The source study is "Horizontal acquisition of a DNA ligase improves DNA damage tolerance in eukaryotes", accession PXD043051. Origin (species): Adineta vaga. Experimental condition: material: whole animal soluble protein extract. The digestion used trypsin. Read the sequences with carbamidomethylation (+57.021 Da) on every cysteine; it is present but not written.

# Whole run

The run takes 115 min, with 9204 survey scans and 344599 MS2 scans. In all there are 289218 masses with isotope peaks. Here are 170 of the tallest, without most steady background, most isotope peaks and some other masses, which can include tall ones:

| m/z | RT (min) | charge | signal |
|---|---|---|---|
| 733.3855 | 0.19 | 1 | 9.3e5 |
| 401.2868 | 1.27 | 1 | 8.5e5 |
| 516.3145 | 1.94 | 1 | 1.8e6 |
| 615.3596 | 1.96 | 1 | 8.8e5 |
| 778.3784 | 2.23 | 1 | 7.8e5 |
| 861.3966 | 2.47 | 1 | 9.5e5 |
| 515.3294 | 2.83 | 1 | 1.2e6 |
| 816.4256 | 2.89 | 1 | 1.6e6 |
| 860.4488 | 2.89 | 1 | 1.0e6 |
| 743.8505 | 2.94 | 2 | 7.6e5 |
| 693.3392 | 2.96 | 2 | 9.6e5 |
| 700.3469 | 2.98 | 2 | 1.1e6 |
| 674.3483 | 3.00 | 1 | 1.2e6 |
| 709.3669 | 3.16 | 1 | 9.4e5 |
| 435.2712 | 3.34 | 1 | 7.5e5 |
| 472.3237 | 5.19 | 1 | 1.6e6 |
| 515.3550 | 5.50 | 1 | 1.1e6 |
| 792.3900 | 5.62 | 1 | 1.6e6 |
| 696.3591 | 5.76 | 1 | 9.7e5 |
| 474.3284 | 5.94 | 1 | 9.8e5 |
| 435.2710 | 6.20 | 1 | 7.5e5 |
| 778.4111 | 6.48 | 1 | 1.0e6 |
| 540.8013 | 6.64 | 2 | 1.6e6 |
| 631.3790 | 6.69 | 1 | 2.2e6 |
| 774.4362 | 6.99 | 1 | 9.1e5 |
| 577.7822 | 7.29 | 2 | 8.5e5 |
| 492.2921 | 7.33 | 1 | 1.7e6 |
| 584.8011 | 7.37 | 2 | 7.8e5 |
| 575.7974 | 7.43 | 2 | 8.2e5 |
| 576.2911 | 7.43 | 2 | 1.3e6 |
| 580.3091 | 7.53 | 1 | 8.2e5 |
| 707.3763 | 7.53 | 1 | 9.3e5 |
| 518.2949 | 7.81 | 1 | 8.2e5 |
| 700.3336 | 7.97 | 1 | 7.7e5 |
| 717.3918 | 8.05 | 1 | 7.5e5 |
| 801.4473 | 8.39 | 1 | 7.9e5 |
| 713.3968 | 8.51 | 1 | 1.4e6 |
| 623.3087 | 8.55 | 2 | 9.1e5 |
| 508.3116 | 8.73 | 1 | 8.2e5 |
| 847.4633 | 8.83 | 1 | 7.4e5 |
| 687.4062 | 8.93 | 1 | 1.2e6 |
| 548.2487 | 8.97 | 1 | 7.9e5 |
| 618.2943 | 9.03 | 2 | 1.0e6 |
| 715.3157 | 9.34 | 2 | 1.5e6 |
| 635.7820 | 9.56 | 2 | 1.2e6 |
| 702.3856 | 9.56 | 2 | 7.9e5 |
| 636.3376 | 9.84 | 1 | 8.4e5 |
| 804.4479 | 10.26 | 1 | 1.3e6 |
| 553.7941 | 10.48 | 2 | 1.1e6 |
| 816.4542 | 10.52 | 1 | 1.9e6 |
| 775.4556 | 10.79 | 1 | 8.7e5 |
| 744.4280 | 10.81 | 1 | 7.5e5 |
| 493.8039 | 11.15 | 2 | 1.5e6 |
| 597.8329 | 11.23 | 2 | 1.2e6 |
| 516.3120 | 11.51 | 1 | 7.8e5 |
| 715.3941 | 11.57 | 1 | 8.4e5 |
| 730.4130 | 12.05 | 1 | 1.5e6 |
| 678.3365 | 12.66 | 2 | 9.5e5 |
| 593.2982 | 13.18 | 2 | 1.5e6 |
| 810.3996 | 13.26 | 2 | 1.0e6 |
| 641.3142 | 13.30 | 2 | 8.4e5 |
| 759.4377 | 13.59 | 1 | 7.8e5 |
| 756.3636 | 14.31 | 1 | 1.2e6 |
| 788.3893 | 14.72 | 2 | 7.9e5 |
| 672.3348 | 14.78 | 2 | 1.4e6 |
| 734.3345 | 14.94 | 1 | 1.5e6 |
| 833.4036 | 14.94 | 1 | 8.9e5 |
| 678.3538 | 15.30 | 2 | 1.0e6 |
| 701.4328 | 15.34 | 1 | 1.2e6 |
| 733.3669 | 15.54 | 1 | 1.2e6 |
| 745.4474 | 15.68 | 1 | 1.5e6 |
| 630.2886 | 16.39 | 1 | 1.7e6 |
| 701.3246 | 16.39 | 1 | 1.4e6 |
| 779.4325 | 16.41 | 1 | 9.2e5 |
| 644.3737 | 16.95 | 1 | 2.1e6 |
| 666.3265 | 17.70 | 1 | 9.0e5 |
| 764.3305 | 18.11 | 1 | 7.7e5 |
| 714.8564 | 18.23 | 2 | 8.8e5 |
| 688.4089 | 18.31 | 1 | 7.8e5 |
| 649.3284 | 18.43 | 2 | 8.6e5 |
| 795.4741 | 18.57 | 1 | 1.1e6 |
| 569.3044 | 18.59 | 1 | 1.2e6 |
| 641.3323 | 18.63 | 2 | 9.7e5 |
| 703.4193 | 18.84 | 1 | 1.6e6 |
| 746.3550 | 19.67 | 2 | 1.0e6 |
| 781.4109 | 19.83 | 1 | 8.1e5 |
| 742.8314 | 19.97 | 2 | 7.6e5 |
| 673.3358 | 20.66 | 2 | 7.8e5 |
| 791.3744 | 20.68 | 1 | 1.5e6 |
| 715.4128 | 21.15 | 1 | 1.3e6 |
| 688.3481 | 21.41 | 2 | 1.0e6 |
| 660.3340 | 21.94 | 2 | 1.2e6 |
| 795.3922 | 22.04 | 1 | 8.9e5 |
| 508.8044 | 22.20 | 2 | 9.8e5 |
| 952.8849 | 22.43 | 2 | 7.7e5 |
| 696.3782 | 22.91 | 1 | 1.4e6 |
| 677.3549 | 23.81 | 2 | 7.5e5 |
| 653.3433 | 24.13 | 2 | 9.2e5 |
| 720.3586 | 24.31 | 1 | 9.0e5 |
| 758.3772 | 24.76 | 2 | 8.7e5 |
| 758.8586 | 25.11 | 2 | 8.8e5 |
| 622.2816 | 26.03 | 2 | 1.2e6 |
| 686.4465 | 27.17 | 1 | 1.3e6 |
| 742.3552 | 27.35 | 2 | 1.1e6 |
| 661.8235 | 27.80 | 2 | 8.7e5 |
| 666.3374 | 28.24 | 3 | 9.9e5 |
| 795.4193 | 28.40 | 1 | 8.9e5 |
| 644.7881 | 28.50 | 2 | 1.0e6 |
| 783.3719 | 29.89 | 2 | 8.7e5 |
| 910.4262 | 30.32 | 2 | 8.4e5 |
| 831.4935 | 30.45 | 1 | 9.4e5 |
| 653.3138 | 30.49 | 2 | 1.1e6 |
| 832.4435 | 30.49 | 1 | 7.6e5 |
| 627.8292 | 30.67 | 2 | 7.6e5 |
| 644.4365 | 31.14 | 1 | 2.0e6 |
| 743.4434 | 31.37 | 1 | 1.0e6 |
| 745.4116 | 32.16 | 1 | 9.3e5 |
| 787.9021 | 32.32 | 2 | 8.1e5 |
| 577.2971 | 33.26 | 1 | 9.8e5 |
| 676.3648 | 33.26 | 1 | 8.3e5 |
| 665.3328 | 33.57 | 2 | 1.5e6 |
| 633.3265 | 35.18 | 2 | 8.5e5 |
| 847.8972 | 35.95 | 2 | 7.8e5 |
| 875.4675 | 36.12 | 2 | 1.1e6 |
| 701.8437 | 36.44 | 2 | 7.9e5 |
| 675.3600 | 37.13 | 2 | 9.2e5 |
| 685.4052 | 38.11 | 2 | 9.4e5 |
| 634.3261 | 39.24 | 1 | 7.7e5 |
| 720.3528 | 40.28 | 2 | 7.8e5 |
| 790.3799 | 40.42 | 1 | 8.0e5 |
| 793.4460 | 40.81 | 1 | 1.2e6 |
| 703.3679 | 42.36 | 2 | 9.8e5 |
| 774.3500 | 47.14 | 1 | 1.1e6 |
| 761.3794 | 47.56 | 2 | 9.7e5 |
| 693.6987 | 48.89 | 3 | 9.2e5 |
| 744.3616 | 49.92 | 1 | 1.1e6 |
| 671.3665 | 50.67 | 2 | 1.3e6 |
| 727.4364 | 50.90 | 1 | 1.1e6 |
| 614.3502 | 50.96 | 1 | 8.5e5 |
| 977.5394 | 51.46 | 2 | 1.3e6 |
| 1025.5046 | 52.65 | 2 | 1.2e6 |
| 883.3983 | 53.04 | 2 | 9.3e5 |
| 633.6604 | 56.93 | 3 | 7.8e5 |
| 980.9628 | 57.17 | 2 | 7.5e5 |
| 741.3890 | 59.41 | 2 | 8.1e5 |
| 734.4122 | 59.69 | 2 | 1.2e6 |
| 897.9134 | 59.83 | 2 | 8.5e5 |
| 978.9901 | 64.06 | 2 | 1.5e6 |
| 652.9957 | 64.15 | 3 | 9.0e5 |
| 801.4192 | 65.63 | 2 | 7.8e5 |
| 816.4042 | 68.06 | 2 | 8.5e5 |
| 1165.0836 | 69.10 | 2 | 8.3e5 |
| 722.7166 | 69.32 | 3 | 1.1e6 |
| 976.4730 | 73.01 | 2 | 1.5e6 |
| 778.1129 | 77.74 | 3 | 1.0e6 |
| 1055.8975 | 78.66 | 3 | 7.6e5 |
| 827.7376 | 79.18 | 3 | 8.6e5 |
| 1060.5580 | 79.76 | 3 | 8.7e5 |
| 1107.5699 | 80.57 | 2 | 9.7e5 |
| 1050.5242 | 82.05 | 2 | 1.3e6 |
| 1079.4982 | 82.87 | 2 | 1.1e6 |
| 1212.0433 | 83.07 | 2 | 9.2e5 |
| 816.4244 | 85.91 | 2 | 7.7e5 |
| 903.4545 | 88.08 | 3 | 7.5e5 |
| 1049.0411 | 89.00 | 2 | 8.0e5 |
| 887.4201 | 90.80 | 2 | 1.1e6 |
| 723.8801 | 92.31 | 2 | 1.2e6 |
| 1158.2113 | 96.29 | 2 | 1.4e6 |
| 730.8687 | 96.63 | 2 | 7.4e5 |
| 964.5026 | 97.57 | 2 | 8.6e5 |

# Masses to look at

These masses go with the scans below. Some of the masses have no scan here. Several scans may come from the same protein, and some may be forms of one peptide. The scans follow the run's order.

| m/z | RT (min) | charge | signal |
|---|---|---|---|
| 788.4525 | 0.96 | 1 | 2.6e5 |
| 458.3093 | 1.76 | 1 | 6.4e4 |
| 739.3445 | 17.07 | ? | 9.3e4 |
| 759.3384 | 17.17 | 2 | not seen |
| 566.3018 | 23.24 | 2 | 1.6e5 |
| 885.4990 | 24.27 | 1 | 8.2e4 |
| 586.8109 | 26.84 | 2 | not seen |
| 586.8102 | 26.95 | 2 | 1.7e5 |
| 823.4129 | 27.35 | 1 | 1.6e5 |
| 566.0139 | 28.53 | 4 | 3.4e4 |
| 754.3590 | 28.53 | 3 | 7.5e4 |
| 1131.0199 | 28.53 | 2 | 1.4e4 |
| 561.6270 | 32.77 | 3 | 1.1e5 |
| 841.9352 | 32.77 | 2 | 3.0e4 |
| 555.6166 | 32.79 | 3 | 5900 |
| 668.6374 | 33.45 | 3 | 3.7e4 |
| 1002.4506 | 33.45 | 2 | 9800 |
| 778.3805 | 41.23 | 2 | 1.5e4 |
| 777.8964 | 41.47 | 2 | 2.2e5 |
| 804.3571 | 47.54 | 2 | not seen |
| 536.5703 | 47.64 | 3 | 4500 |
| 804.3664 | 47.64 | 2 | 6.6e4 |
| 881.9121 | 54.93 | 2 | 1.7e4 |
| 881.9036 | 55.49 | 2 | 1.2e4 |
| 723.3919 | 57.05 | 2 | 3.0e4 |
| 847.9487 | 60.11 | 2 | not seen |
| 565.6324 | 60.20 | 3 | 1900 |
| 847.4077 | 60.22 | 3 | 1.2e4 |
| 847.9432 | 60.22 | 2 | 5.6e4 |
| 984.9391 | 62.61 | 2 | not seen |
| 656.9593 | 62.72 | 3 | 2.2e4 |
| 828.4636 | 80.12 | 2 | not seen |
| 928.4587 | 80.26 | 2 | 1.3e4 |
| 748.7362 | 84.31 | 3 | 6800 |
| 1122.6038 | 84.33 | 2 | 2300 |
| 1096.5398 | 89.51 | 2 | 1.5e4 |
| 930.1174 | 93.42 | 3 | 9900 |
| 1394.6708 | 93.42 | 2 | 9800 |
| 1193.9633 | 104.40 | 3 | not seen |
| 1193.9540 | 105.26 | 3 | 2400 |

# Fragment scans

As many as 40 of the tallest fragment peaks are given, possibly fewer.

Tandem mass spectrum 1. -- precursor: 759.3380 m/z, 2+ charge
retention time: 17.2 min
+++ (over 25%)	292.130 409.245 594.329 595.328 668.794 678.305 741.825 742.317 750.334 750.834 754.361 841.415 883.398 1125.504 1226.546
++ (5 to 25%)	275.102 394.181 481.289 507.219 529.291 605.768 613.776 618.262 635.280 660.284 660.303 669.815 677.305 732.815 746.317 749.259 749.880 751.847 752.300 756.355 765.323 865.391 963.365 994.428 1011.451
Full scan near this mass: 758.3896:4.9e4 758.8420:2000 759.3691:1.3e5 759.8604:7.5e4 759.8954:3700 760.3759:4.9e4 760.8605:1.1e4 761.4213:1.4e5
Annotated peaks:
275.102 → b_2-NH3
292.130 → b_2
409.245 → y_3
507.219 → b_4
594.329 → y_6
613.776 → y_11++
618.262 → b_5-NH3
635.280 → b_5
668.794 → y_12-H2O++
746.317 → b_6-H2O
750.334 → p-H2O++
750.834 → p-NH3++
754.361 → y_7
865.391 → y_8-H2O
883.398 → y_8
963.365 → b_8-H2O
994.428 → y_9-NH3
1011.451 → y_9
1125.504 → y_10
1226.546 → y_11
Assignment: YQTNQECGGAYVK
Chance of being right: 99%
Next best: none

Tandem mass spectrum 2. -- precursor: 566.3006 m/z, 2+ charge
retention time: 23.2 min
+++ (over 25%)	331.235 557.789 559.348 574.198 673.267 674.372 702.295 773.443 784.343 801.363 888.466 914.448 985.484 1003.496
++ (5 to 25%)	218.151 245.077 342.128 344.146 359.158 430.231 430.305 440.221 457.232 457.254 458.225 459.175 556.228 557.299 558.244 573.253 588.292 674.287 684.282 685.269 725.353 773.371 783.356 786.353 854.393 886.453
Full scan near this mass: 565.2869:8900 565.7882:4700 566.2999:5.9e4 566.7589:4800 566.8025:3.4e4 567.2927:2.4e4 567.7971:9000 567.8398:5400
Annotated peaks:
218.151 → y_2
245.077 → DE internal
331.235 → y_3
342.128 → b_3-NH3
344.146 → VDE internal
359.158 → b_3
430.231 → a_4
430.305 → y_4
457.232 → DEVL internal
458.225 → b_4
459.175 → DVDE internal
556.228 → b_5-NH3
557.299 → p-H2O++
557.789 → p-NH3++
559.348 → y_5
573.253 → b_5
674.372 → y_6
684.282 → b_6-H2O
685.269 → b_6-NH3
702.295 → b_6
773.371 → a_7
773.443 → y_7
783.356 → b_7-H2O
784.343 → b_7-NH3
801.363 → b_7
886.453 → a_8
888.466 → y_8
914.448 → b_8
985.484 → b_9
1003.496 → y_9
Assignment: KDDVDEVLAK
Chance of being right: 99%
Next best: none
Probable second peptide in the scan: MFEHMPNAR, charge 2, m/z 566.76; its peaks: y_4 457.254, y_5 588.292, y_6 725.353, y_7 854.393

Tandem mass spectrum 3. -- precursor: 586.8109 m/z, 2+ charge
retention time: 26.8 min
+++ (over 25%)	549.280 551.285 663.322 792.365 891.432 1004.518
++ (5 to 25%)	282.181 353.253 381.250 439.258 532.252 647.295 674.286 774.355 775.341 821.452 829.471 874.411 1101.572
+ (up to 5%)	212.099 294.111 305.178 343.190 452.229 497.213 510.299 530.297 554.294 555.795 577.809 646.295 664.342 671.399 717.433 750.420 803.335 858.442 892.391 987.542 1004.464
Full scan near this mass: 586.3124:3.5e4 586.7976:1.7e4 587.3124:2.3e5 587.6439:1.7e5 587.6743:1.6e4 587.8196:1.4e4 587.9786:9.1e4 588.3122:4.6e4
Annotated peaks: no ion series assigned
Assignment: no confident match

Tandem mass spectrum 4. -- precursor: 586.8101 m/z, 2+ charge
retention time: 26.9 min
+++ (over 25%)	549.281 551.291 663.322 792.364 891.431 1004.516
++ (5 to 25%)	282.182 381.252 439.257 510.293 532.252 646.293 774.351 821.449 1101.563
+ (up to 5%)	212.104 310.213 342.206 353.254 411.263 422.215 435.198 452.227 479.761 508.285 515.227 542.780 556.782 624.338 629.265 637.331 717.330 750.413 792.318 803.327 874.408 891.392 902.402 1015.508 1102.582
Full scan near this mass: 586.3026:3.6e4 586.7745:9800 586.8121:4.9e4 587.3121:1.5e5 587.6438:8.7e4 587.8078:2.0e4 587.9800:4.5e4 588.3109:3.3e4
Annotated peaks: no ion series assigned
Assignment: unidentified

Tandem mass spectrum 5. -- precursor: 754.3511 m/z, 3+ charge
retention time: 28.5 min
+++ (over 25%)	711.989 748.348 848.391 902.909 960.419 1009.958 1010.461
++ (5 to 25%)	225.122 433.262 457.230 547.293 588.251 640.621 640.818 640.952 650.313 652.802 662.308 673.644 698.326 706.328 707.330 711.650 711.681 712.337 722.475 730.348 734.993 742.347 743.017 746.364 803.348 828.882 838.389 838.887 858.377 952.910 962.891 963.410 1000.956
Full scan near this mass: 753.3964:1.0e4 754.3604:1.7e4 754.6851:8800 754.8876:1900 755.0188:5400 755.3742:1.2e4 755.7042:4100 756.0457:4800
Annotated peaks:
225.122 → b_2-H2O
457.230 → b_4
588.251 → y_9++
640.621 → y_15+++
640.818 → b_11-H2O++
640.952 → y_15+++ M+1
662.308 → y_5
673.644 → y_16+++
698.326 → b_12-H2O++
707.330 → b_12++
730.348 → y_11++
748.348 → p-H2O+++
838.389 → y_13++
838.887 → y_13++ M+1
848.391 → y_6
902.909 → y_14++
960.419 → y_15++
963.410 → y_7
1000.956 → y_16-H2O++
1009.958 → y_16++
1010.461 → y_16++ M+1
Assignment: EIVDETDRKPDDWDDREK
Chance of being right: 99%
Next best: none

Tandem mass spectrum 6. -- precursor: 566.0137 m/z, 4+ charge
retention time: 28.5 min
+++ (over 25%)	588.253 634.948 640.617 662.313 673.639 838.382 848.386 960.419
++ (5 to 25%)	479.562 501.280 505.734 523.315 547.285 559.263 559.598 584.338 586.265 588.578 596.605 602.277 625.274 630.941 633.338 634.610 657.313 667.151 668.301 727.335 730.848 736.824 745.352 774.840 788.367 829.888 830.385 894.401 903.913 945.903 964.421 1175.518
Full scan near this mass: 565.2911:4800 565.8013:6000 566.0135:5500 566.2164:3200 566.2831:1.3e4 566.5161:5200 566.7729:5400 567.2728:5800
Same neutral mass as scan 5, in a different charge state and at about the same time. The peaks in common include that scan's y_5, y_6, y_9++, y_13++, y_15++, y_15+++ and y_16+++.
Annotated peaks:
501.280 → TDRK internal
547.285 → y_4
559.263 → y_13+++
559.598 → y_13+++ M+1
586.265 → b_5
588.253 → y_9++
602.277 → y_14+++
640.617 → y_15+++
662.313 → y_5
673.639 → y_16+++
829.888 → y_13-NH3++
830.385 → y_6-H2O
838.382 → y_13++
848.386 → y_6
894.401 → y_14-NH3++
960.419 → y_15++
1175.518 → y_9
Assignment: EIVDETDRKPDDWDDREK
Chance of being right: 90%
Next best: none

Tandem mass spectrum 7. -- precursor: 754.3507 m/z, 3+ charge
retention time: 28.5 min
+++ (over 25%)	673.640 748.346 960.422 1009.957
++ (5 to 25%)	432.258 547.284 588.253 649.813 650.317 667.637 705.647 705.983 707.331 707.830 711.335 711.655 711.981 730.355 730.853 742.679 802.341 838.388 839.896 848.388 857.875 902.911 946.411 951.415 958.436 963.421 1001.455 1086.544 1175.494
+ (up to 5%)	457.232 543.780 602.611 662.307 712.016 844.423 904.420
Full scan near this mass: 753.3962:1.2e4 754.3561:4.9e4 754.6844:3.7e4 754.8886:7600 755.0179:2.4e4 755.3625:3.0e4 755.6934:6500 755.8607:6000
Same precursor as scan 5 and at about the same time. Shared peaks include scan 5's y_7, y_9++, y_11++, y_13++, y_14++, y_15++, y_16++ and y_16+++.
Annotated peaks:
432.258 → y_3
457.232 → b_4
543.780 → b_9++
547.284 → y_4
588.253 → y_9++
649.813 → b_11++
662.307 → y_5
673.640 → y_16+++
707.331 → b_12++
711.335 → y_17+++
730.355 → y_11++
748.346 → p-H2O+++
802.341 → b_7
838.388 → y_13++
848.388 → y_6
857.875 → b_14++
902.911 → y_14++
951.415 → y_15-H2O++
958.436 → b_8
960.422 → y_15++
963.421 → y_7
1001.455 → y_16-NH3++
1009.957 → y_16++
1086.544 → b_9
1175.494 → y_9
Assignment: EIVDETDRKPDDWDDREK
Chance of being right: 99%
Next best: none

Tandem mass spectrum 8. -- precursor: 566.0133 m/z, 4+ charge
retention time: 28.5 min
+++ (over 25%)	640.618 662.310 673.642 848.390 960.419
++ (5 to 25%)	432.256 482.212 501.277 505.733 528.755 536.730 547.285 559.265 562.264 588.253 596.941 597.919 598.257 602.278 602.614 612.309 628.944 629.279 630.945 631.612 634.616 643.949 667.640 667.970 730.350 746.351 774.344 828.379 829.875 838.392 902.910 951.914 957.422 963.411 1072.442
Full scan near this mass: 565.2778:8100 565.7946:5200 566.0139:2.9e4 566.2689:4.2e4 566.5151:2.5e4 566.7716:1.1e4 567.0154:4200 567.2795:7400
Same precursor as scan 6 and at about the same time. Recurring here: scan 6's y_6, y_9++, y_13++, y_13+++, y_14+++, y_15++, y_15+++ and y_16+++.
Annotated peaks:
432.256 → y_3
482.212 → y_7++
501.277 → TDRK internal
547.285 → y_4
559.265 → y_13+++
588.253 → y_9++
602.278 → y_14+++
602.614 → y_14+++ M+1
640.618 → y_15+++
662.310 → y_5
673.642 → y_16+++
730.350 → y_11++
829.875 → y_13-NH3++
838.392 → y_13++
848.390 → y_6
902.910 → y_14++
951.914 → y_15-NH3++
960.419 → y_15++
963.411 → y_7
Assignment: EIVDETDRKPDDWDDREK
Chance of being right: 99%
Next best: none

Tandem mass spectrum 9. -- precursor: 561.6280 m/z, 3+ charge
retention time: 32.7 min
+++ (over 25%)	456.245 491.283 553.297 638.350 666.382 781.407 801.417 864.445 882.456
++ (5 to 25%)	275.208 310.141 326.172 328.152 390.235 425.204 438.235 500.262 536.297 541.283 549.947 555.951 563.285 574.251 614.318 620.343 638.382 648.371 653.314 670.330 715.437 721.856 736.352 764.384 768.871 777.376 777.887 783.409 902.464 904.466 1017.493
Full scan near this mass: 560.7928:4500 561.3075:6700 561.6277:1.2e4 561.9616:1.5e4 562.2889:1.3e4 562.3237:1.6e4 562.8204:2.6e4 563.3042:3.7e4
Annotated peaks:
275.208 → y_2
310.141 → PTE-H2O internal
326.172 → PLD internal
328.152 → PTE internal
390.235 → y_3
425.204 → PTEP internal
438.235 → b_4-H2O
456.245 → b_4
491.283 → y_4
553.297 → b_5
555.951 → p-NH3+++
614.318 → y_10++
620.343 → y_5-H2O
638.350 → y_5
638.382 → a_6
648.371 → b_6-H2O
653.314 → PTEPLD internal
666.382 → b_6
670.330 → y_11-NH3++
764.384 → b_7-NH3
777.887 → y_13++
781.407 → b_7
783.409 → y_6-H2O
801.417 → y_6
864.445 → b_8-H2O
882.456 → b_8
902.464 → y_7
1017.493 → y_8
Assignment: KPTEPLDTYFTDKK
Chance of being right: 99%
Next best: none

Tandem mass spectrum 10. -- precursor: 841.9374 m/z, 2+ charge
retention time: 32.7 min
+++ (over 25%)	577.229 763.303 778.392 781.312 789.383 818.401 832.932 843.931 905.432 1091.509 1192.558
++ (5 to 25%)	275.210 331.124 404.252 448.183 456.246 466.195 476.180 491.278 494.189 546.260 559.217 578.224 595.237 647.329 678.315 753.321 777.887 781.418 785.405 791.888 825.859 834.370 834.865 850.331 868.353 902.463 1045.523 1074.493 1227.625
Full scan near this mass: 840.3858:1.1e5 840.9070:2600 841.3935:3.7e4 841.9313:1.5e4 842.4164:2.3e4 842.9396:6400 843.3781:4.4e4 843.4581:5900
The same neutral mass as scan 9, at another charge and at about the same time. Recurring here: that scan's b_4, b_7, y_2, y_4, y_7 and y_13++.
Annotated peaks:
275.210 → y_2
456.246 → b_4
491.278 → y_4
647.329 → b_11++
777.887 → y_13++
781.418 → b_7
832.932 → p-H2O++
902.463 → y_7
1045.523 → b_9
1227.625 → y_10
Assignment: KPTEPLDTYFTDKK
Chance of being right: 99%
Next best: none

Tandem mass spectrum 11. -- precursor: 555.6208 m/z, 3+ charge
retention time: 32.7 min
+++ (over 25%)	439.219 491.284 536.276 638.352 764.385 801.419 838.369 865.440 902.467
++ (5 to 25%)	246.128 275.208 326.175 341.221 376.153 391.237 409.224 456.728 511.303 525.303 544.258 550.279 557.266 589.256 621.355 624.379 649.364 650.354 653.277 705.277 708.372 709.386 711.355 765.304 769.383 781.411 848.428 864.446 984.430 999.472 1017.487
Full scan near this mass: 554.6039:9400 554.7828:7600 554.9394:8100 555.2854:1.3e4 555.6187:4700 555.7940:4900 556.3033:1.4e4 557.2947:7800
Annotated peaks:
275.208 → y_2
491.284 → y_4
638.352 → y_5
711.355 → y_12-H2O++
801.419 → y_6
864.446 → b_8
902.467 → y_7
999.472 → y_8-H2O
1017.487 → y_8
Assignment: KPT(-18.01)EPLDTYFTDKK
Chance of being right: 15%
Next best: KPTEPLD(-18.01)TYFTDKK 10%; KPTE(-18.01)PLDTYFTDKK 5%; KPTEPLDT(-18.01)YFTDKK 5%; something unlisted 65%
The doubt is over which residue is modified.

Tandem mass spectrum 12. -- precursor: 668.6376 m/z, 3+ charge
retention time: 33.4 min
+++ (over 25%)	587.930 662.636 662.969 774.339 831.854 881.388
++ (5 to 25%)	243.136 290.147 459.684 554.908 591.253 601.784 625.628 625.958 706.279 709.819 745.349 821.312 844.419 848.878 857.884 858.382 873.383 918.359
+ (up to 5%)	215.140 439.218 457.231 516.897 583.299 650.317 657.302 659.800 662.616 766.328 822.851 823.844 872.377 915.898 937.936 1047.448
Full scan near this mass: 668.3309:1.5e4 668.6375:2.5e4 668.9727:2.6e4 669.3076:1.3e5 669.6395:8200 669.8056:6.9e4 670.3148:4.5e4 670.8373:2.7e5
Against scan 8, the neutral mass is about 257.13 Da lighter. Shifted by that mass, divided by the ion's charge: scan 8's y_4 to 290.147 (y_2 here), y_6 to 591.253 (y_4 here), y_7 to 706.279 (y_5 here), y_9++ to 459.684 (y_7++ here), y_11++ to 601.784 (y_9++ here).
Annotated peaks:
215.140 → a_2
243.136 → b_2
290.147 → y_2
439.218 → b_4-H2O
457.231 → b_4
459.684 → y_7++
554.908 → y_13+++
583.299 → b_10-H2O++
587.930 → y_14+++
591.253 → y_4
601.784 → y_9++
625.628 → y_15+++
625.958 → y_15+++ M+1
662.636 → p-H2O+++
662.969 → p-H2O+++ M+1
706.279 → y_5
709.819 → y_11++
774.339 → y_12++
821.312 → y_6
822.851 → y_13-H2O++
831.854 → y_13++
848.878 → b_14-H2O++
857.884 → b_14++
858.382 → b_14++ M+1
872.377 → y_14-H2O++
881.388 → y_14++
918.359 → y_7
937.936 → y_15++
Assignment: EIVDETDRKPDDWDDR
Chance of being right: 99%
Next best: none

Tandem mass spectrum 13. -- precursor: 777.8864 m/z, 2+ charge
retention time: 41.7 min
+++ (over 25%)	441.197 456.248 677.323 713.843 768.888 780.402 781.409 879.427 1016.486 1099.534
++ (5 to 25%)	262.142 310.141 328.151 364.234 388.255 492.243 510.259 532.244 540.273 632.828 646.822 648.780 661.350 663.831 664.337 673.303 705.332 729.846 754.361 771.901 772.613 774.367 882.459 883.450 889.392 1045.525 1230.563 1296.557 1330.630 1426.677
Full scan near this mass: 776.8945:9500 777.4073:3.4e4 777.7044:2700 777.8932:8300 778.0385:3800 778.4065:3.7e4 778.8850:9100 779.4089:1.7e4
Compared with scan 10, this peptide measures about 128.10 Da lighter. The peaks in common include scan 10's b_4, b_7 and b_9. Moved by the same mass, divided by the ion's charge: scan 10's y_7 to 774.367 (y_6 here), y_10 to 1099.534 (y_9 here), y_13++ to 713.843 (y_12++ here).
Annotated peaks:
262.142 → y_2
310.141 → PTE-H2O internal
328.151 → PTE internal
456.248 → b_4
492.243 → y_4-H2O
510.259 → y_4
705.332 → y_12-NH3++
713.843 → y_12++
768.888 → p-H2O++
774.367 → y_6
781.409 → b_7
882.459 → b_8
889.392 → y_7
1045.525 → b_9
1099.534 → y_9
1426.677 → y_12
Assignment: KPTEPLDTYFTDK
Chance of being right: 99%
Next best: none

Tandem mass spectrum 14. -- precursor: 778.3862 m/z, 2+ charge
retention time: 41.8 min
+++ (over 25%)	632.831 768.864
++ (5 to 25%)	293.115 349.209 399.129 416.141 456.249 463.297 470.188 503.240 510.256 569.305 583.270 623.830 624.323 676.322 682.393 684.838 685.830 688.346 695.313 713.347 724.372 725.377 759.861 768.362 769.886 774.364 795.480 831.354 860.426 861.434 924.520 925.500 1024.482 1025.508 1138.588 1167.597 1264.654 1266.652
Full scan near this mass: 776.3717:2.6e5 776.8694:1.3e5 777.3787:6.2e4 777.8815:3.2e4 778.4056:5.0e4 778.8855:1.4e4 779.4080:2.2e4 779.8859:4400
Annotated peaks:
456.249 → b_4
510.256 → y_4
774.364 → y_6
Assignment: KPTEPLDTYFTDK isolated at M+1
Chance of being right: 60%
Next best: something unlisted 40%

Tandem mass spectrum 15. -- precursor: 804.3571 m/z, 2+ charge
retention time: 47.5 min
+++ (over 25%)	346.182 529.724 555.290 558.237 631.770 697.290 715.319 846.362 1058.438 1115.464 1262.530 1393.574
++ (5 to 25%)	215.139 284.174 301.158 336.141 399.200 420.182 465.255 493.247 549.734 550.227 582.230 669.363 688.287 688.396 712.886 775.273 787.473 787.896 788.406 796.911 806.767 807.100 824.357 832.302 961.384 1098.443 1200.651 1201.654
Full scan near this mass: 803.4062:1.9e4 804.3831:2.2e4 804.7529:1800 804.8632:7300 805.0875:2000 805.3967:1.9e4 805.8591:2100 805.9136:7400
Annotated peaks:
215.139 → b_2
284.174 → y_2
336.141 → MFG internal
346.182 → b_3
399.200 → y_3
465.255 → a_4
493.247 → b_4
529.724 → y_9++
555.290 → y_5
558.237 → y_10++
631.770 → y_11++
688.287 → y_12-H2O++
697.290 → y_12++
715.319 → y_6
846.362 → y_7
961.384 → y_8
1058.438 → y_9
1098.443 → y_10-NH3
1115.464 → y_10
1262.530 → y_11
1393.574 → y_12
Assignment: TIMFGPDMCGVDHK
Chance of being right: 99%
Next best: none

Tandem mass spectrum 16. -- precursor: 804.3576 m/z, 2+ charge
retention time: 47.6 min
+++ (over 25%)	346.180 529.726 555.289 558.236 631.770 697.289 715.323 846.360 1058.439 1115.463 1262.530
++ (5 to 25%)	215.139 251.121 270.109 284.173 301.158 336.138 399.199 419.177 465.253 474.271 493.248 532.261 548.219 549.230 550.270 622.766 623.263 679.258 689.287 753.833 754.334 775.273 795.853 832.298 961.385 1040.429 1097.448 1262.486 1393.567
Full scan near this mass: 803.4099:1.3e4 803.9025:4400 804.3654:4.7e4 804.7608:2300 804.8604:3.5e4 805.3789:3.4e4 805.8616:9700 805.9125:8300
Same precursor as scan 15 and at about the same time. Recurring here: scan 15's y_9, y_9++, y_10, y_10++, y_11, y_11++, y_12 and y_12++.
Annotated peaks:
215.139 → b_2
270.109 → GPD internal
284.173 → y_2
336.138 → MFG internal
346.180 → b_3
399.199 → y_3
465.253 → a_4
493.248 → b_4
529.726 → y_9++
532.261 → b_5-H2O
549.230 → y_10-H2O++
550.270 → b_5
555.289 → y_5
558.236 → y_10++
622.766 → y_11-H2O++
623.263 → y_11-NH3++
631.770 → y_11++
697.289 → y_12++
715.323 → y_6
753.833 → y_13++
754.334 → y_13++ M+1
846.360 → y_7
961.385 → y_8
1040.429 → y_9-H2O
1058.439 → y_9
1097.448 → y_10-H2O
1115.463 → y_10
1262.530 → y_11
1393.567 → y_12
Assignment: TIMFGPDMCGVDHK
Chance of being right: 99%
Next best: none

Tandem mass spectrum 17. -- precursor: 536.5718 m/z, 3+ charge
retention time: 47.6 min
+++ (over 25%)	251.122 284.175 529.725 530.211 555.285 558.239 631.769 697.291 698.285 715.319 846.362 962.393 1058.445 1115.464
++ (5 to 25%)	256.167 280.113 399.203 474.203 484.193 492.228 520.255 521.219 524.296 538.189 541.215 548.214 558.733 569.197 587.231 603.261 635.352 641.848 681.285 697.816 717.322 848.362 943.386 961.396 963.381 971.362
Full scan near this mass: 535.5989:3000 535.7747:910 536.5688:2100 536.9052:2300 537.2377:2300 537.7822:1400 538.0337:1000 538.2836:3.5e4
The same neutral mass as scan 15, in a different charge state and at about the same time. Shared peaks include that scan's y_7, y_8, y_9, y_9++, y_10, y_10++, y_11++ and y_12++.
Annotated peaks:
284.175 → y_2
399.203 → y_3
521.219 → y_9-NH3++
529.725 → y_9++
555.285 → y_5
558.239 → y_10++
631.769 → y_11++
697.291 → y_12++
698.285 → y_6-NH3
715.319 → y_6
846.362 → y_7
943.386 → y_8-H2O
961.396 → y_8
1058.445 → y_9
1115.464 → y_10
Assignment: TIMFGPDMCGVDHK
Chance of being right: 99%
Next best: none

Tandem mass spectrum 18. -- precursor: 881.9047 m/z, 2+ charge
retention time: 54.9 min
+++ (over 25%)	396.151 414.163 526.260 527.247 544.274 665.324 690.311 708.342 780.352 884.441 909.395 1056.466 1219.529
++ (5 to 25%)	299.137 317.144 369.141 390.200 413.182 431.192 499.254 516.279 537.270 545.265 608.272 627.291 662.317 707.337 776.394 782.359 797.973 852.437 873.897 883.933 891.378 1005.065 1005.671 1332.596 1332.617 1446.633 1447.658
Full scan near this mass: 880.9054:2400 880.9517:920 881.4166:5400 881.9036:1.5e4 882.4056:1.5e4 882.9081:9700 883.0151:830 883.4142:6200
Annotated peaks:
299.137 → b_4-H2O
317.144 → b_4
390.200 → y_3
413.182 → b_5-H2O
414.163 → b_5-NH3
431.192 → b_5
516.279 → a_6
526.260 → b_6-H2O
527.247 → b_6-NH3
537.270 → y_4
544.274 → b_6
665.324 → y_5
690.311 → b_7-NH3
707.337 → b_7
780.352 → y_6
891.378 → y_7-H2O
909.395 → y_7
1056.466 → y_8
1219.529 → y_9
1332.617 → y_10
1446.633 → y_11
Assignment: SASANIYFEDQFQDK
Chance of being right: 99%
Next best: none

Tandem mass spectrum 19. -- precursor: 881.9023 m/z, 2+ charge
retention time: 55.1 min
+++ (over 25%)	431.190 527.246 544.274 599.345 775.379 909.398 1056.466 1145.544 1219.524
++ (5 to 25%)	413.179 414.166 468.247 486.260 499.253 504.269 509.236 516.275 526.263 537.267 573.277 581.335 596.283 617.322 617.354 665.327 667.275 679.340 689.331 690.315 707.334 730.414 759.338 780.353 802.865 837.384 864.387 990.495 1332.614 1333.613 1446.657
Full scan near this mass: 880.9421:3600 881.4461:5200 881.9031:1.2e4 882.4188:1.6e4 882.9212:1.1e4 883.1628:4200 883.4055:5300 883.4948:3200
The same precursor as scan 18 and at about the same time. The peaks in common include scan 18's y_4, y_5, y_6, y_7, y_8, y_9, y_10 and y_11.
Annotated peaks:
413.179 → b_5-H2O
414.166 → b_5-NH3
431.190 → b_5
516.275 → a_6
526.263 → b_6-H2O
527.246 → b_6-NH3
537.267 → y_4
544.274 → b_6
665.327 → y_5
679.340 → a_7
689.331 → b_7-H2O
690.315 → b_7-NH3
707.334 → b_7
780.353 → y_6
802.865 → y_13++
837.384 → b_8-NH3
909.398 → y_7
1056.466 → y_8
1219.524 → y_9
1332.614 → y_10
1333.613 → y_10 M+1
1446.657 → y_11
Assignment: SASANIYFEDQFQDK
Chance of being right: 99%
Next best: none

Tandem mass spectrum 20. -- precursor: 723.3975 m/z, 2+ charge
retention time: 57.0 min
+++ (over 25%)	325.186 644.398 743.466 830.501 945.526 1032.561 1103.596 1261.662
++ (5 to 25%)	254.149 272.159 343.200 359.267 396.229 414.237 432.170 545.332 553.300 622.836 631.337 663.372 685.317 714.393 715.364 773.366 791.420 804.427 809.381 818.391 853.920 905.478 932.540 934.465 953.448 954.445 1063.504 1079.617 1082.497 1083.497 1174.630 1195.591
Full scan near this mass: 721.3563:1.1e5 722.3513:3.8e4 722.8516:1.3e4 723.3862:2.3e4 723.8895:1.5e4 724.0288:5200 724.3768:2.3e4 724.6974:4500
Annotated peaks:
254.149 → b_3-H2O
272.159 → b_3
325.186 → b_4-H2O
343.200 → b_4
359.267 → y_3
396.229 → b_5-H2O
414.237 → b_5
545.332 → y_5
631.337 → y_13++
644.398 → y_6
685.317 → b_8-H2O
714.393 → p-H2O++
743.466 → y_7
830.501 → y_8
945.526 → y_9
1032.561 → y_10
1103.596 → y_11
1174.630 → y_12
1261.662 → y_13
Assignment: AISAASDSVVDAVIK
Chance of being right: 99%
Next best: none

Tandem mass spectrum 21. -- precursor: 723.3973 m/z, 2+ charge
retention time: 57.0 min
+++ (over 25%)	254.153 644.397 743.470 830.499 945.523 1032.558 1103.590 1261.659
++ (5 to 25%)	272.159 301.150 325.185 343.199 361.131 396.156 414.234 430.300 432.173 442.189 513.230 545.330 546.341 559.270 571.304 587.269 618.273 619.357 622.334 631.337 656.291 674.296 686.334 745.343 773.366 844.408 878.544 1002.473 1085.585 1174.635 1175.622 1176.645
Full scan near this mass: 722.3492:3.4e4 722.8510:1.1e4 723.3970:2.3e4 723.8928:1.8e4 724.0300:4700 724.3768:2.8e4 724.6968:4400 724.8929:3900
The same precursor as scan 20 and at about the same time. The peaks in common include scan 20's y_7, y_8, y_9, y_10, y_11, y_12, y_13 and y_13++.
Annotated peaks:
254.153 → b_3-H2O
272.159 → b_3
325.185 → b_4-H2O
343.199 → b_4
414.234 → b_5
430.300 → y_4
545.330 → y_5
622.334 → y_13-H2O++
631.337 → y_13++
644.397 → y_6
743.470 → y_7
830.499 → y_8
945.523 → y_9
1032.558 → y_10
1085.585 → y_11-H2O
1103.590 → y_11
1174.635 → y_12
1261.659 → y_13
Assignment: AISAASDSVVDAVIK
Chance of being right: 99%
Next best: none

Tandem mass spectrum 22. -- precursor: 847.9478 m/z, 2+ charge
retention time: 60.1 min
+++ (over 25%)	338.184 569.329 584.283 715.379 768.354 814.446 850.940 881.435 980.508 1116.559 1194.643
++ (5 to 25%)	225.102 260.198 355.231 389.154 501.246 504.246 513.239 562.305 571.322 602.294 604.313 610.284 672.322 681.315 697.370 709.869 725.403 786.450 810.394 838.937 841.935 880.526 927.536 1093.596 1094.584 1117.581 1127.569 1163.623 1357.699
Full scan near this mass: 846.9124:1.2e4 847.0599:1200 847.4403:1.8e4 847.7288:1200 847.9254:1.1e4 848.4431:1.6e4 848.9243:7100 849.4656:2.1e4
Annotated peaks:
225.102 → b_2
338.184 → b_3
501.246 → b_4
584.283 → b_5-H2O
602.294 → b_5
610.284 → y_5
681.315 → y_6
697.370 → b_6-H2O
715.379 → b_6
768.354 → y_7
786.450 → a_7
814.446 → b_7
838.937 → p-H2O++
881.435 → y_8
927.536 → b_8
980.508 → y_9
1093.596 → y_10
1194.643 → y_11
1357.699 → y_12
Assignment: SHLYTLVLSADNSFK
Chance of being right: 99%
Next best: none

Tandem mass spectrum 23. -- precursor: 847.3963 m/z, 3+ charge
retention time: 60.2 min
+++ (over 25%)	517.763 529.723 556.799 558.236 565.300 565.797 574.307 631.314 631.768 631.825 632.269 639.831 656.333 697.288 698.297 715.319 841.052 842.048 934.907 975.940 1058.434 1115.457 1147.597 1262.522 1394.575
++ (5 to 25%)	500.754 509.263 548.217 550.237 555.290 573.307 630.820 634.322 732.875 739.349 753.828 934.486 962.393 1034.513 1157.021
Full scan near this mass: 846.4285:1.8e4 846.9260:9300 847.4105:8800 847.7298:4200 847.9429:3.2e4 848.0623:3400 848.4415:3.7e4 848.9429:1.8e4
Compared with scan 16, the neutral mass is about 932.47 Da heavier. Shared peaks include that scan's y_9, y_9++, y_10, y_10++, y_11, y_11++, y_12++ and y_13++. Moved by the same mass: scan 16's b_2 to 1147.597 (b_10 here).
Annotated peaks:
517.763 → b_9++
529.723 → y_9++
555.290 → y_5
558.236 → y_10++
565.300 → b_10-H2O++
565.797 → b_10-NH3++
574.307 → b_10++
630.820 → b_11-H2O++
631.314 → b_11-NH3++
631.768 → y_11++
632.269 → y_11++ M+1
639.831 → b_11++
656.333 → b_6-NH3
697.288 → y_12++
698.297 → y_6-NH3
715.319 → y_6
732.875 → b_13-H2O++
753.828 → y_13++
975.940 → y_17-H2O++
1034.513 → b_9
1058.434 → y_9
1115.457 → y_10
1147.597 → b_10
1157.021 → y_20++
1262.522 → y_11
Assignment: QVTDKTPYTIMFGPDMCGVDHK
Chance of being right: 90%
Next best: none

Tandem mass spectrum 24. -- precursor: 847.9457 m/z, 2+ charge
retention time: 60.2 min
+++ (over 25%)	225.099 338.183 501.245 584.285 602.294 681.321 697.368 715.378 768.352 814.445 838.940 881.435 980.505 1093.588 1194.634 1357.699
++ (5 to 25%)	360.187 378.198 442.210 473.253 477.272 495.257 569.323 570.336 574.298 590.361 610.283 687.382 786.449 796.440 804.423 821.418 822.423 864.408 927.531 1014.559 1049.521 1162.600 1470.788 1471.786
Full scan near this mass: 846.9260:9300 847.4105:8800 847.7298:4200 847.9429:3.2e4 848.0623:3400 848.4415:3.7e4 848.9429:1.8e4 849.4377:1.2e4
Same precursor as scan 22 and at about the same time. The peaks in common include that scan's y_5, y_6, y_7, y_8, y_9, y_10, y_11 and y_12.
Annotated peaks:
225.099 → b_2
338.183 → b_3
473.253 → a_4
477.272 → YTLV internal
495.257 → y_4
501.245 → b_4
574.298 → a_5
584.285 → b_5-H2O
602.294 → b_5
610.283 → y_5
681.321 → y_6
687.382 → a_6
697.368 → b_6-H2O
715.378 → b_6
768.352 → y_7
786.449 → a_7
796.440 → b_7-H2O
804.423 → y_14++
814.445 → b_7
838.940 → p-H2O++
864.408 → y_8-NH3
881.435 → y_8
927.531 → b_8
980.505 → y_9
1014.559 → b_9
1093.588 → y_10
1194.634 → y_11
1357.699 → y_12
1470.788 → y_13
1471.786 → y_13 M+1
Assignment: SHLYTLVLSADNSFK
Chance of being right: 99%
Next best: none

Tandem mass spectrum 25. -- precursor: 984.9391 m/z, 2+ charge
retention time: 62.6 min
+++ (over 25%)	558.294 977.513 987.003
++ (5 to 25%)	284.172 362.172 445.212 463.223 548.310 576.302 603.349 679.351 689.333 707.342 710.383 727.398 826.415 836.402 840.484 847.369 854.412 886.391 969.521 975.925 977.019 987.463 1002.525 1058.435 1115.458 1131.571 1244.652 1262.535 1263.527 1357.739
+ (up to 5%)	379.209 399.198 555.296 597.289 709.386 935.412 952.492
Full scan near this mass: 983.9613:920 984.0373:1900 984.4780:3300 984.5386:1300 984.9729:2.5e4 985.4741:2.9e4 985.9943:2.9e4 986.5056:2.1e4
Against scan 16, this peptide measures about 361.16 Da heavier. Shared peaks include scan 16's y_2, y_3, y_5, y_9, y_10 and y_11. Moved by the same mass: that scan's b_2 to 576.302 (b_5 here), b_3 to 707.342 (b_6 here), b_4 to 854.412 (b_7 here).
Annotated peaks:
284.172 → y_2
362.172 → b_3
399.198 → y_3
445.212 → b_4-H2O
463.223 → b_4
548.310 → a_5
555.296 → y_5
558.294 → b_5-H2O
576.302 → b_5
679.351 → a_6
689.333 → b_6-H2O
707.342 → b_6
826.415 → a_7
836.402 → b_7-H2O
854.412 → b_7
975.925 → p-H2O++
1058.435 → y_9
1115.458 → y_10
1262.535 → y_11
1263.527 → y_11 M+1
Assignment: TPYTIMFGPDMCGVDHK
Chance of being right: 99%
Next best: none

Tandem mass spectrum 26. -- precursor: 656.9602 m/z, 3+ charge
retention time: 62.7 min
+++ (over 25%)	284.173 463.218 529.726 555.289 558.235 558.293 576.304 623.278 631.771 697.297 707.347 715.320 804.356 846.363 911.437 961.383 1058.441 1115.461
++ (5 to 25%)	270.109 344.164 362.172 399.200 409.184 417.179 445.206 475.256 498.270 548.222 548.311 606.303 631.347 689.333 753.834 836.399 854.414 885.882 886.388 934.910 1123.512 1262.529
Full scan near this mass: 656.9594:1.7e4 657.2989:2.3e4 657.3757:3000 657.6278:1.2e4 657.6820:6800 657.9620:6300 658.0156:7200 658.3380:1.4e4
Same neutral mass as scan 25, in a different charge state and at about the same time. Recurring here: scan 25's b_6, b_7, y_2, y_3, y_5, y_9, y_10 and y_11.
Annotated peaks:
270.109 → GPD internal
284.173 → y_2
344.164 → b_3-H2O
362.172 → b_3
399.200 → y_3
409.184 → GVDH internal
417.179 → FGPD internal
445.206 → b_4-H2O
463.218 → b_4
475.256 → PYTI internal
498.270 → y_4
529.726 → y_9++
548.311 → a_5
555.289 → y_5
558.235 → y_10++
558.293 → b_5-H2O
576.304 → b_5
623.278 → y_16+++
631.771 → y_11++
689.333 → b_6-H2O
697.297 → y_12++
707.347 → b_6
715.320 → y_6
753.834 → y_13++
804.356 → y_14++
836.399 → b_7-H2O
846.363 → y_7
854.414 → b_7
885.882 → y_15++
886.388 → y_15++ M+1
911.437 → b_8
961.383 → y_8
1058.441 → y_9
1115.461 → y_10
1123.512 → b_10
1262.529 → y_11
Assignment: TPYTIMFGPDMCGVDHK
Chance of being right: 90%
Next best: PTYTIMFGPDMCGVDHK 10%
The order of two neighbouring residues is in doubt.

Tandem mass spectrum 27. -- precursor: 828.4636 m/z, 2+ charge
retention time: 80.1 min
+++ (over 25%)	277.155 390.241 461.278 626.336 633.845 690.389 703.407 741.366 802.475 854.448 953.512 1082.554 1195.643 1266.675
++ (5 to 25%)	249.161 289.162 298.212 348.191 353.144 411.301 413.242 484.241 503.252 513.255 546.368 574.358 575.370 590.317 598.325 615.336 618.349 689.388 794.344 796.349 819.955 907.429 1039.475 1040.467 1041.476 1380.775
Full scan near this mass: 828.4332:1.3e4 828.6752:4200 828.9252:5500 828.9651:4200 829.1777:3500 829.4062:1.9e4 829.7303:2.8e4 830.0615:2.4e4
Annotated peaks:
249.161 → a_2
277.155 → b_2
289.162 → y_2
298.212 → LIA internal
390.241 → b_3
413.242 → ALEV internal
461.278 → b_4
513.255 → y_4
546.368 → a_5
574.358 → b_5
598.325 → y_10++
626.336 → y_5
633.845 → y_11++
690.389 → y_12++
703.407 → b_6
741.366 → y_6
802.475 → b_7
819.955 → p-NH3++
854.448 → y_7
953.512 → y_8
1082.554 → y_9
1195.643 → y_10
1266.675 → y_11
Assignment: YLIALEVLDLSHNR
Chance of being right: 99%
Next best: none

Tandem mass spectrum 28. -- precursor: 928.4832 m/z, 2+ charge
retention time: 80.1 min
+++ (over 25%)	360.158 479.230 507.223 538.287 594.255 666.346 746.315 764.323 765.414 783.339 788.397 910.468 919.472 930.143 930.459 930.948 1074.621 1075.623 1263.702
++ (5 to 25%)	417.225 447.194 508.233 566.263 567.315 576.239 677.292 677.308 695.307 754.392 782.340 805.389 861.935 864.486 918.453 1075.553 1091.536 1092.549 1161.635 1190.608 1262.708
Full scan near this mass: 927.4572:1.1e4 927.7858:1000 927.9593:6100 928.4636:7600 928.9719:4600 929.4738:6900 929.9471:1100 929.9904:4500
Annotated peaks:
360.158 → b_3
479.230 → a_4
507.223 → b_4
538.287 → y_4
566.263 → a_5
576.239 → b_5-H2O
594.255 → b_5
666.346 → y_5
677.292 → b_6-H2O
695.307 → b_6
764.323 → b_7-H2O
765.414 → y_6
782.340 → b_7
864.486 → y_7
919.472 → p-H2O++
1074.621 → y_9
1075.623 → y_9 M+1
1091.536 → b_10
1161.635 → y_10
1190.608 → b_11
1262.708 → y_11
Assignment: PFDFSTSPLVVQYEVK
Chance of being right: 99%
Next best: none

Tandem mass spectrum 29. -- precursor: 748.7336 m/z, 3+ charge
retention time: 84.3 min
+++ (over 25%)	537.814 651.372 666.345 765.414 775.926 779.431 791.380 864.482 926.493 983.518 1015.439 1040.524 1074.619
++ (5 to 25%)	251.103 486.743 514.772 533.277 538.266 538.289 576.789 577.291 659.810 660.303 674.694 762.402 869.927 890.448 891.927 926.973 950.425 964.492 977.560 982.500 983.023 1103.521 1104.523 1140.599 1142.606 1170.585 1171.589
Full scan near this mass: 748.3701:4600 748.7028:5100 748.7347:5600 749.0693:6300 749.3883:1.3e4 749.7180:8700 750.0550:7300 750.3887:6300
Compared with scan 28, the neutral mass is about 388.23 Da heavier. Shared peaks include scan 28's y_4, y_5, y_6, y_7 and y_9. Moved by the same mass: that scan's b_5 to 982.500 (b_8 here), b_7 to 1170.585 (b_10 here).
Annotated peaks:
533.277 → b_9-H2O++
537.814 → y_9++
538.289 → y_4
576.789 → b_10-H2O++
577.291 → b_10-H2O++ M+1
666.345 → y_5
765.414 → y_6
864.482 → y_7
926.493 → b_16-H2O++
926.973 → b_16-NH3++
964.492 → b_8-H2O
977.560 → y_8
982.500 → b_8
983.518 → y_17-H2O++
1074.619 → y_9
1170.585 → b_10
Assignment: LFKPFDFSTSPLVVQYEVK
Chance of being right: 90%
Next best: none

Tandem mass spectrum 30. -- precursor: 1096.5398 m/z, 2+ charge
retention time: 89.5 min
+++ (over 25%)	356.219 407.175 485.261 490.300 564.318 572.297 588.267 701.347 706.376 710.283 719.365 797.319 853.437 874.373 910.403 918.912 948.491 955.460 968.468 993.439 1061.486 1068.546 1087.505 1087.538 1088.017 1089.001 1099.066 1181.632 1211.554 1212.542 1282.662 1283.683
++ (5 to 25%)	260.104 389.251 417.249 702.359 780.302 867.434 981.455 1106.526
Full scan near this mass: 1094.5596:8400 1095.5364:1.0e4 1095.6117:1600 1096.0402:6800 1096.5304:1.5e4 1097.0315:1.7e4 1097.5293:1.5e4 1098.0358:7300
Annotated peaks:
260.104 → b_2
407.175 → b_3
417.249 → y_4
564.318 → y_5
710.283 → b_6
797.319 → b_7
910.403 → b_8
955.460 → y_8
993.439 → b_9-H2O
1068.546 → y_9
1087.538 → p-H2O++
1088.017 → p-NH3++
1106.526 → b_10-H2O
1181.632 → y_10
1282.662 → y_11
Assignment: VCFTSDSLTLLNNYFQAAK
Chance of being right: 99%
Next best: none
Probable second peptide in the scan: IEIESFFDNEDFSETLTR, charge 2, m/z 1096.51; its peaks: b_3 356.219, y_3 389.251, b_4 485.261, y_4 490.300, b_5 572.297, y_6 706.376, b_6 719.365, y_7 853.437, y_8 968.468, b_8 981.455, y_10 1211.554

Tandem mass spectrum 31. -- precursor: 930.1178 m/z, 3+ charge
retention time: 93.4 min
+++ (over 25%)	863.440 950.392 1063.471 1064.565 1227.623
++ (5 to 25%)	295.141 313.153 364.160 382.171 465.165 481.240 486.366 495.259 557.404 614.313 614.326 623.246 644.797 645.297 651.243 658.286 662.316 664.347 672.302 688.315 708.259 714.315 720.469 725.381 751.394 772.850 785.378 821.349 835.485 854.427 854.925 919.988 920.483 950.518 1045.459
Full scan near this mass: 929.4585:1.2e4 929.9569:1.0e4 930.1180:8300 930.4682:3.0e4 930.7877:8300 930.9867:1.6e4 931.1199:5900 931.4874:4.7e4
Annotated peaks:
295.141 → PQS-H2O internal
313.153 → PQS internal
465.165 → b_4
486.366 → y_4
557.404 → y_5
614.313 → y_10++
623.246 → a_5
651.243 → b_5
662.316 → PQSSVY internal
708.259 → b_6
720.469 → y_6
821.349 → b_7
835.485 → y_7
854.427 → y_15-H2O++
854.925 → y_15-NH3++
863.440 → y_15++
919.988 → y_16++
920.483 → y_16++ M+1
950.392 → b_8
950.518 → y_8
1045.459 → b_9-H2O
1063.471 → b_9
1064.565 → y_9
1227.623 → y_10
Assignment: YDGEWGIEIPQSSVYNDDYALILK
Chance of being right: 99%
Next best: none

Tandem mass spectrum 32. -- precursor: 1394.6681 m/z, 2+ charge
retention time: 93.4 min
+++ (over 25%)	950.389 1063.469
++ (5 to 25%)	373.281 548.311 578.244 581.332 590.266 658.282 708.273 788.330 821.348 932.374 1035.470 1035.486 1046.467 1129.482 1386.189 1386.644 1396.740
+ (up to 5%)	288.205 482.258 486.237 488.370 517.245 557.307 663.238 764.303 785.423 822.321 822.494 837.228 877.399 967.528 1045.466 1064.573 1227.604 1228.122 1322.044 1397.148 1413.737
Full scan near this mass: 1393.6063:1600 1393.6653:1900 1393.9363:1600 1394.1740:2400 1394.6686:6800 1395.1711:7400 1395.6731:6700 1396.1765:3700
Same neutral mass as scan 31, in a different charge state and at about the same time. The peaks in common include that scan's b_6, b_7, b_8, b_9, y_9 and y_10.
Annotated peaks:
373.281 → y_3
486.237 → EWGI internal
708.273 → b_6
821.348 → b_7
932.374 → b_8-H2O
950.389 → b_8
1035.486 → a_9
1045.466 → b_9-H2O
1046.467 → b_9-H2O M+1
1063.469 → b_9
1064.573 → y_9
1227.604 → y_10
1413.737 → y_12
Assignment: YDGEWGIEIPQSSVYNDDYALILK
Chance of being right: 90%
Next best: none

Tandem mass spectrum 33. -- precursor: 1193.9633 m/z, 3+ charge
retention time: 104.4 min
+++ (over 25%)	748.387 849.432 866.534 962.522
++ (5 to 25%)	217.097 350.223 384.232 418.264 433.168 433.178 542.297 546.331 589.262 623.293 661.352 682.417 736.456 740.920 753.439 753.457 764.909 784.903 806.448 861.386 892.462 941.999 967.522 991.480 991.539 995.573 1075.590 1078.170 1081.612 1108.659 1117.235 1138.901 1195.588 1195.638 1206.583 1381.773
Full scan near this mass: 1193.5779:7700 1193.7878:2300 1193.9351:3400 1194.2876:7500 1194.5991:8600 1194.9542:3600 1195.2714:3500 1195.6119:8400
Annotated peaks: no ion series assigned
Assignment: unknown

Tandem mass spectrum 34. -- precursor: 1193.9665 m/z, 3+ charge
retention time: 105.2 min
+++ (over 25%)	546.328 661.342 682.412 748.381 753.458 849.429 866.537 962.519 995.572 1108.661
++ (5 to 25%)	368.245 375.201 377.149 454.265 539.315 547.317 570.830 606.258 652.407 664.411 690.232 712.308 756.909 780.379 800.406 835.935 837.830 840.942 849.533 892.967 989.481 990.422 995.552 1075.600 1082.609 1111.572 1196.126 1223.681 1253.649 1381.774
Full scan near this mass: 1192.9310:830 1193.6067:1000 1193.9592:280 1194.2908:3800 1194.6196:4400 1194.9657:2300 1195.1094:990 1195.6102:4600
Annotated peaks: no ion series assigned
Assignment: unknown

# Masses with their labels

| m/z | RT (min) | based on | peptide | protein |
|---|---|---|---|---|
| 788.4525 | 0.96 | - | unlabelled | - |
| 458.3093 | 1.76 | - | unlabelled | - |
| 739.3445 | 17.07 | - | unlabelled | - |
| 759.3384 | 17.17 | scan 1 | YQTNQECGGAYVK | Calnexin (A0A814RDM0) |
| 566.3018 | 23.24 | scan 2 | KDDVDEVLAK | Calnexin (A0A814RDM0) |
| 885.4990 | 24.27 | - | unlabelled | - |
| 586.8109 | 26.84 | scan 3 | unlabelled | - |
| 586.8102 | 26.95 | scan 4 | unlabelled | - |
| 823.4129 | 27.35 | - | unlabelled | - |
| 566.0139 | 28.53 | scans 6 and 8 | EIVDETDRKPDDWDDREK | Calnexin (A0A814RDM0) |
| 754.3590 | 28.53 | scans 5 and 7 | EIVDETDRKPDDWDDREK | Calnexin (A0A814RDM0) |
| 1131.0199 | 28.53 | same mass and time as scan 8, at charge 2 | EIVDETDRKPDDWDDREK | Calnexin (A0A814RDM0) |
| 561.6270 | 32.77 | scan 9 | KPTEPLDTYFTDKK | Calnexin (A0A814RDM0) |
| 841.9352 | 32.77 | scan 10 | KPTEPLDTYFTDKK | Calnexin (A0A814RDM0) |
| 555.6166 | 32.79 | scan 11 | KPT(-18.01)EPLDTYFTDKK (only a guess) | Calnexin (A0A814RDM0), if the peptide is right |
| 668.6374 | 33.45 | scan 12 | EIVDETDRKPDDWDDR | Calnexin (A0A814RDM0) |
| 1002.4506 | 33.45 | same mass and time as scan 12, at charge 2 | EIVDETDRKPDDWDDR | Calnexin (A0A814RDM0) |
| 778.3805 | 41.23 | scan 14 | KPTEPLDTYFTDK isolated at M+1 (uncertain) | Calnexin (A0A814RDM0), if the peptide is right |
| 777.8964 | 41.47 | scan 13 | KPTEPLDTYFTDK | Calnexin (A0A814RDM0) |
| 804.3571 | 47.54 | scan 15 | TIMFGPDMCGVDHK | Calnexin (A0A814RDM0) |
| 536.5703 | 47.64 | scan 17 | TIMFGPDMCGVDHK | Calnexin (A0A814RDM0) |
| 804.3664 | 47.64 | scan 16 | TIMFGPDMCGVDHK | Calnexin (A0A814RDM0) |
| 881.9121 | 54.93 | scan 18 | SASANIYFEDQFQDK | Calnexin (A0A814RDM0) |
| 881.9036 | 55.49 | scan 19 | SASANIYFEDQFQDK | Calnexin (A0A814RDM0) |
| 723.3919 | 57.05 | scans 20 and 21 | AISAASDSVVDAVIK | Calnexin (A0A814RDM0) |
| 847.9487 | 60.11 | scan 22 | SHLYTLVLSADNSFK | Calnexin (A0A814RDM0) |
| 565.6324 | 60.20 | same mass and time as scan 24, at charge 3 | SHLYTLVLSADNSFK | Calnexin (A0A814RDM0) |
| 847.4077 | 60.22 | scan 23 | QVTDKTPYTIMFGPDMCGVDHK | Calnexin (A0A814RDM0) |
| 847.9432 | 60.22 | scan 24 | SHLYTLVLSADNSFK | Calnexin (A0A814RDM0) |
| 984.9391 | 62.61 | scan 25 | TPYTIMFGPDMCGVDHK | Calnexin (A0A814RDM0) |
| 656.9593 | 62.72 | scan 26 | TPYTIMFGPDMCGVDHK | Calnexin (A0A814RDM0) |
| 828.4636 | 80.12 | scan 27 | YLIALEVLDLSHNR | Serine/threonine-protein kinase 11-interacting protein (A0A815HBY4) |
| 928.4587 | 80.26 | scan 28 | PFDFSTSPLVVQYEVK | Calnexin (A0A814RDM0) |
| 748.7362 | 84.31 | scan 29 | LFKPFDFSTSPLVVQYEVK | Calnexin (A0A814RDM0) |
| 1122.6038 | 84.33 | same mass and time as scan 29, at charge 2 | LFKPFDFSTSPLVVQYEVK | Calnexin (A0A814RDM0) |
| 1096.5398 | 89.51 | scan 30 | VCFTSDSLTLLNNYFQAAK | Serine/threonine-protein kinase 11-interacting protein (A0A815HBY4) |
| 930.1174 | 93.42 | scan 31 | YDGEWGIEIPQSSVYNDDYALILK | Calnexin (A0A814RDM0) |
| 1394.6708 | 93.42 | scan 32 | YDGEWGIEIPQSSVYNDDYALILK | Calnexin (A0A814RDM0) |
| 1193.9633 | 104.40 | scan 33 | unlabelled | - |
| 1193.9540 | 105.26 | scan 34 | unlabelled | - |

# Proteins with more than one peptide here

- Scans 1, 2, 5, 6, 7, 8, 9, 10, 12, 13, 15, 16, 17, 18, 19, 20, 21, 22, 23, 24, 25, 26, 28, 29, 31 and 32: 15 peptides of Calnexin (EDS130_LOCUS21653, A0A814RDM0, Adineta ricciae). These scans cover residues 58-72, 85-118, 130-161, 174-195, 217-245, 271-288 and 461-475 of its 601 residues. Scans 11 and 14 may belong here too.
- Scans 27 and 30: 2 peptides of Serine/threonine-protein kinase 11-interacting protein (QVE165_LOCUS34073, A0A815HBY4, Adineta steineri). These scans cover residues 41-59 and 207-220 of its 1556 residues.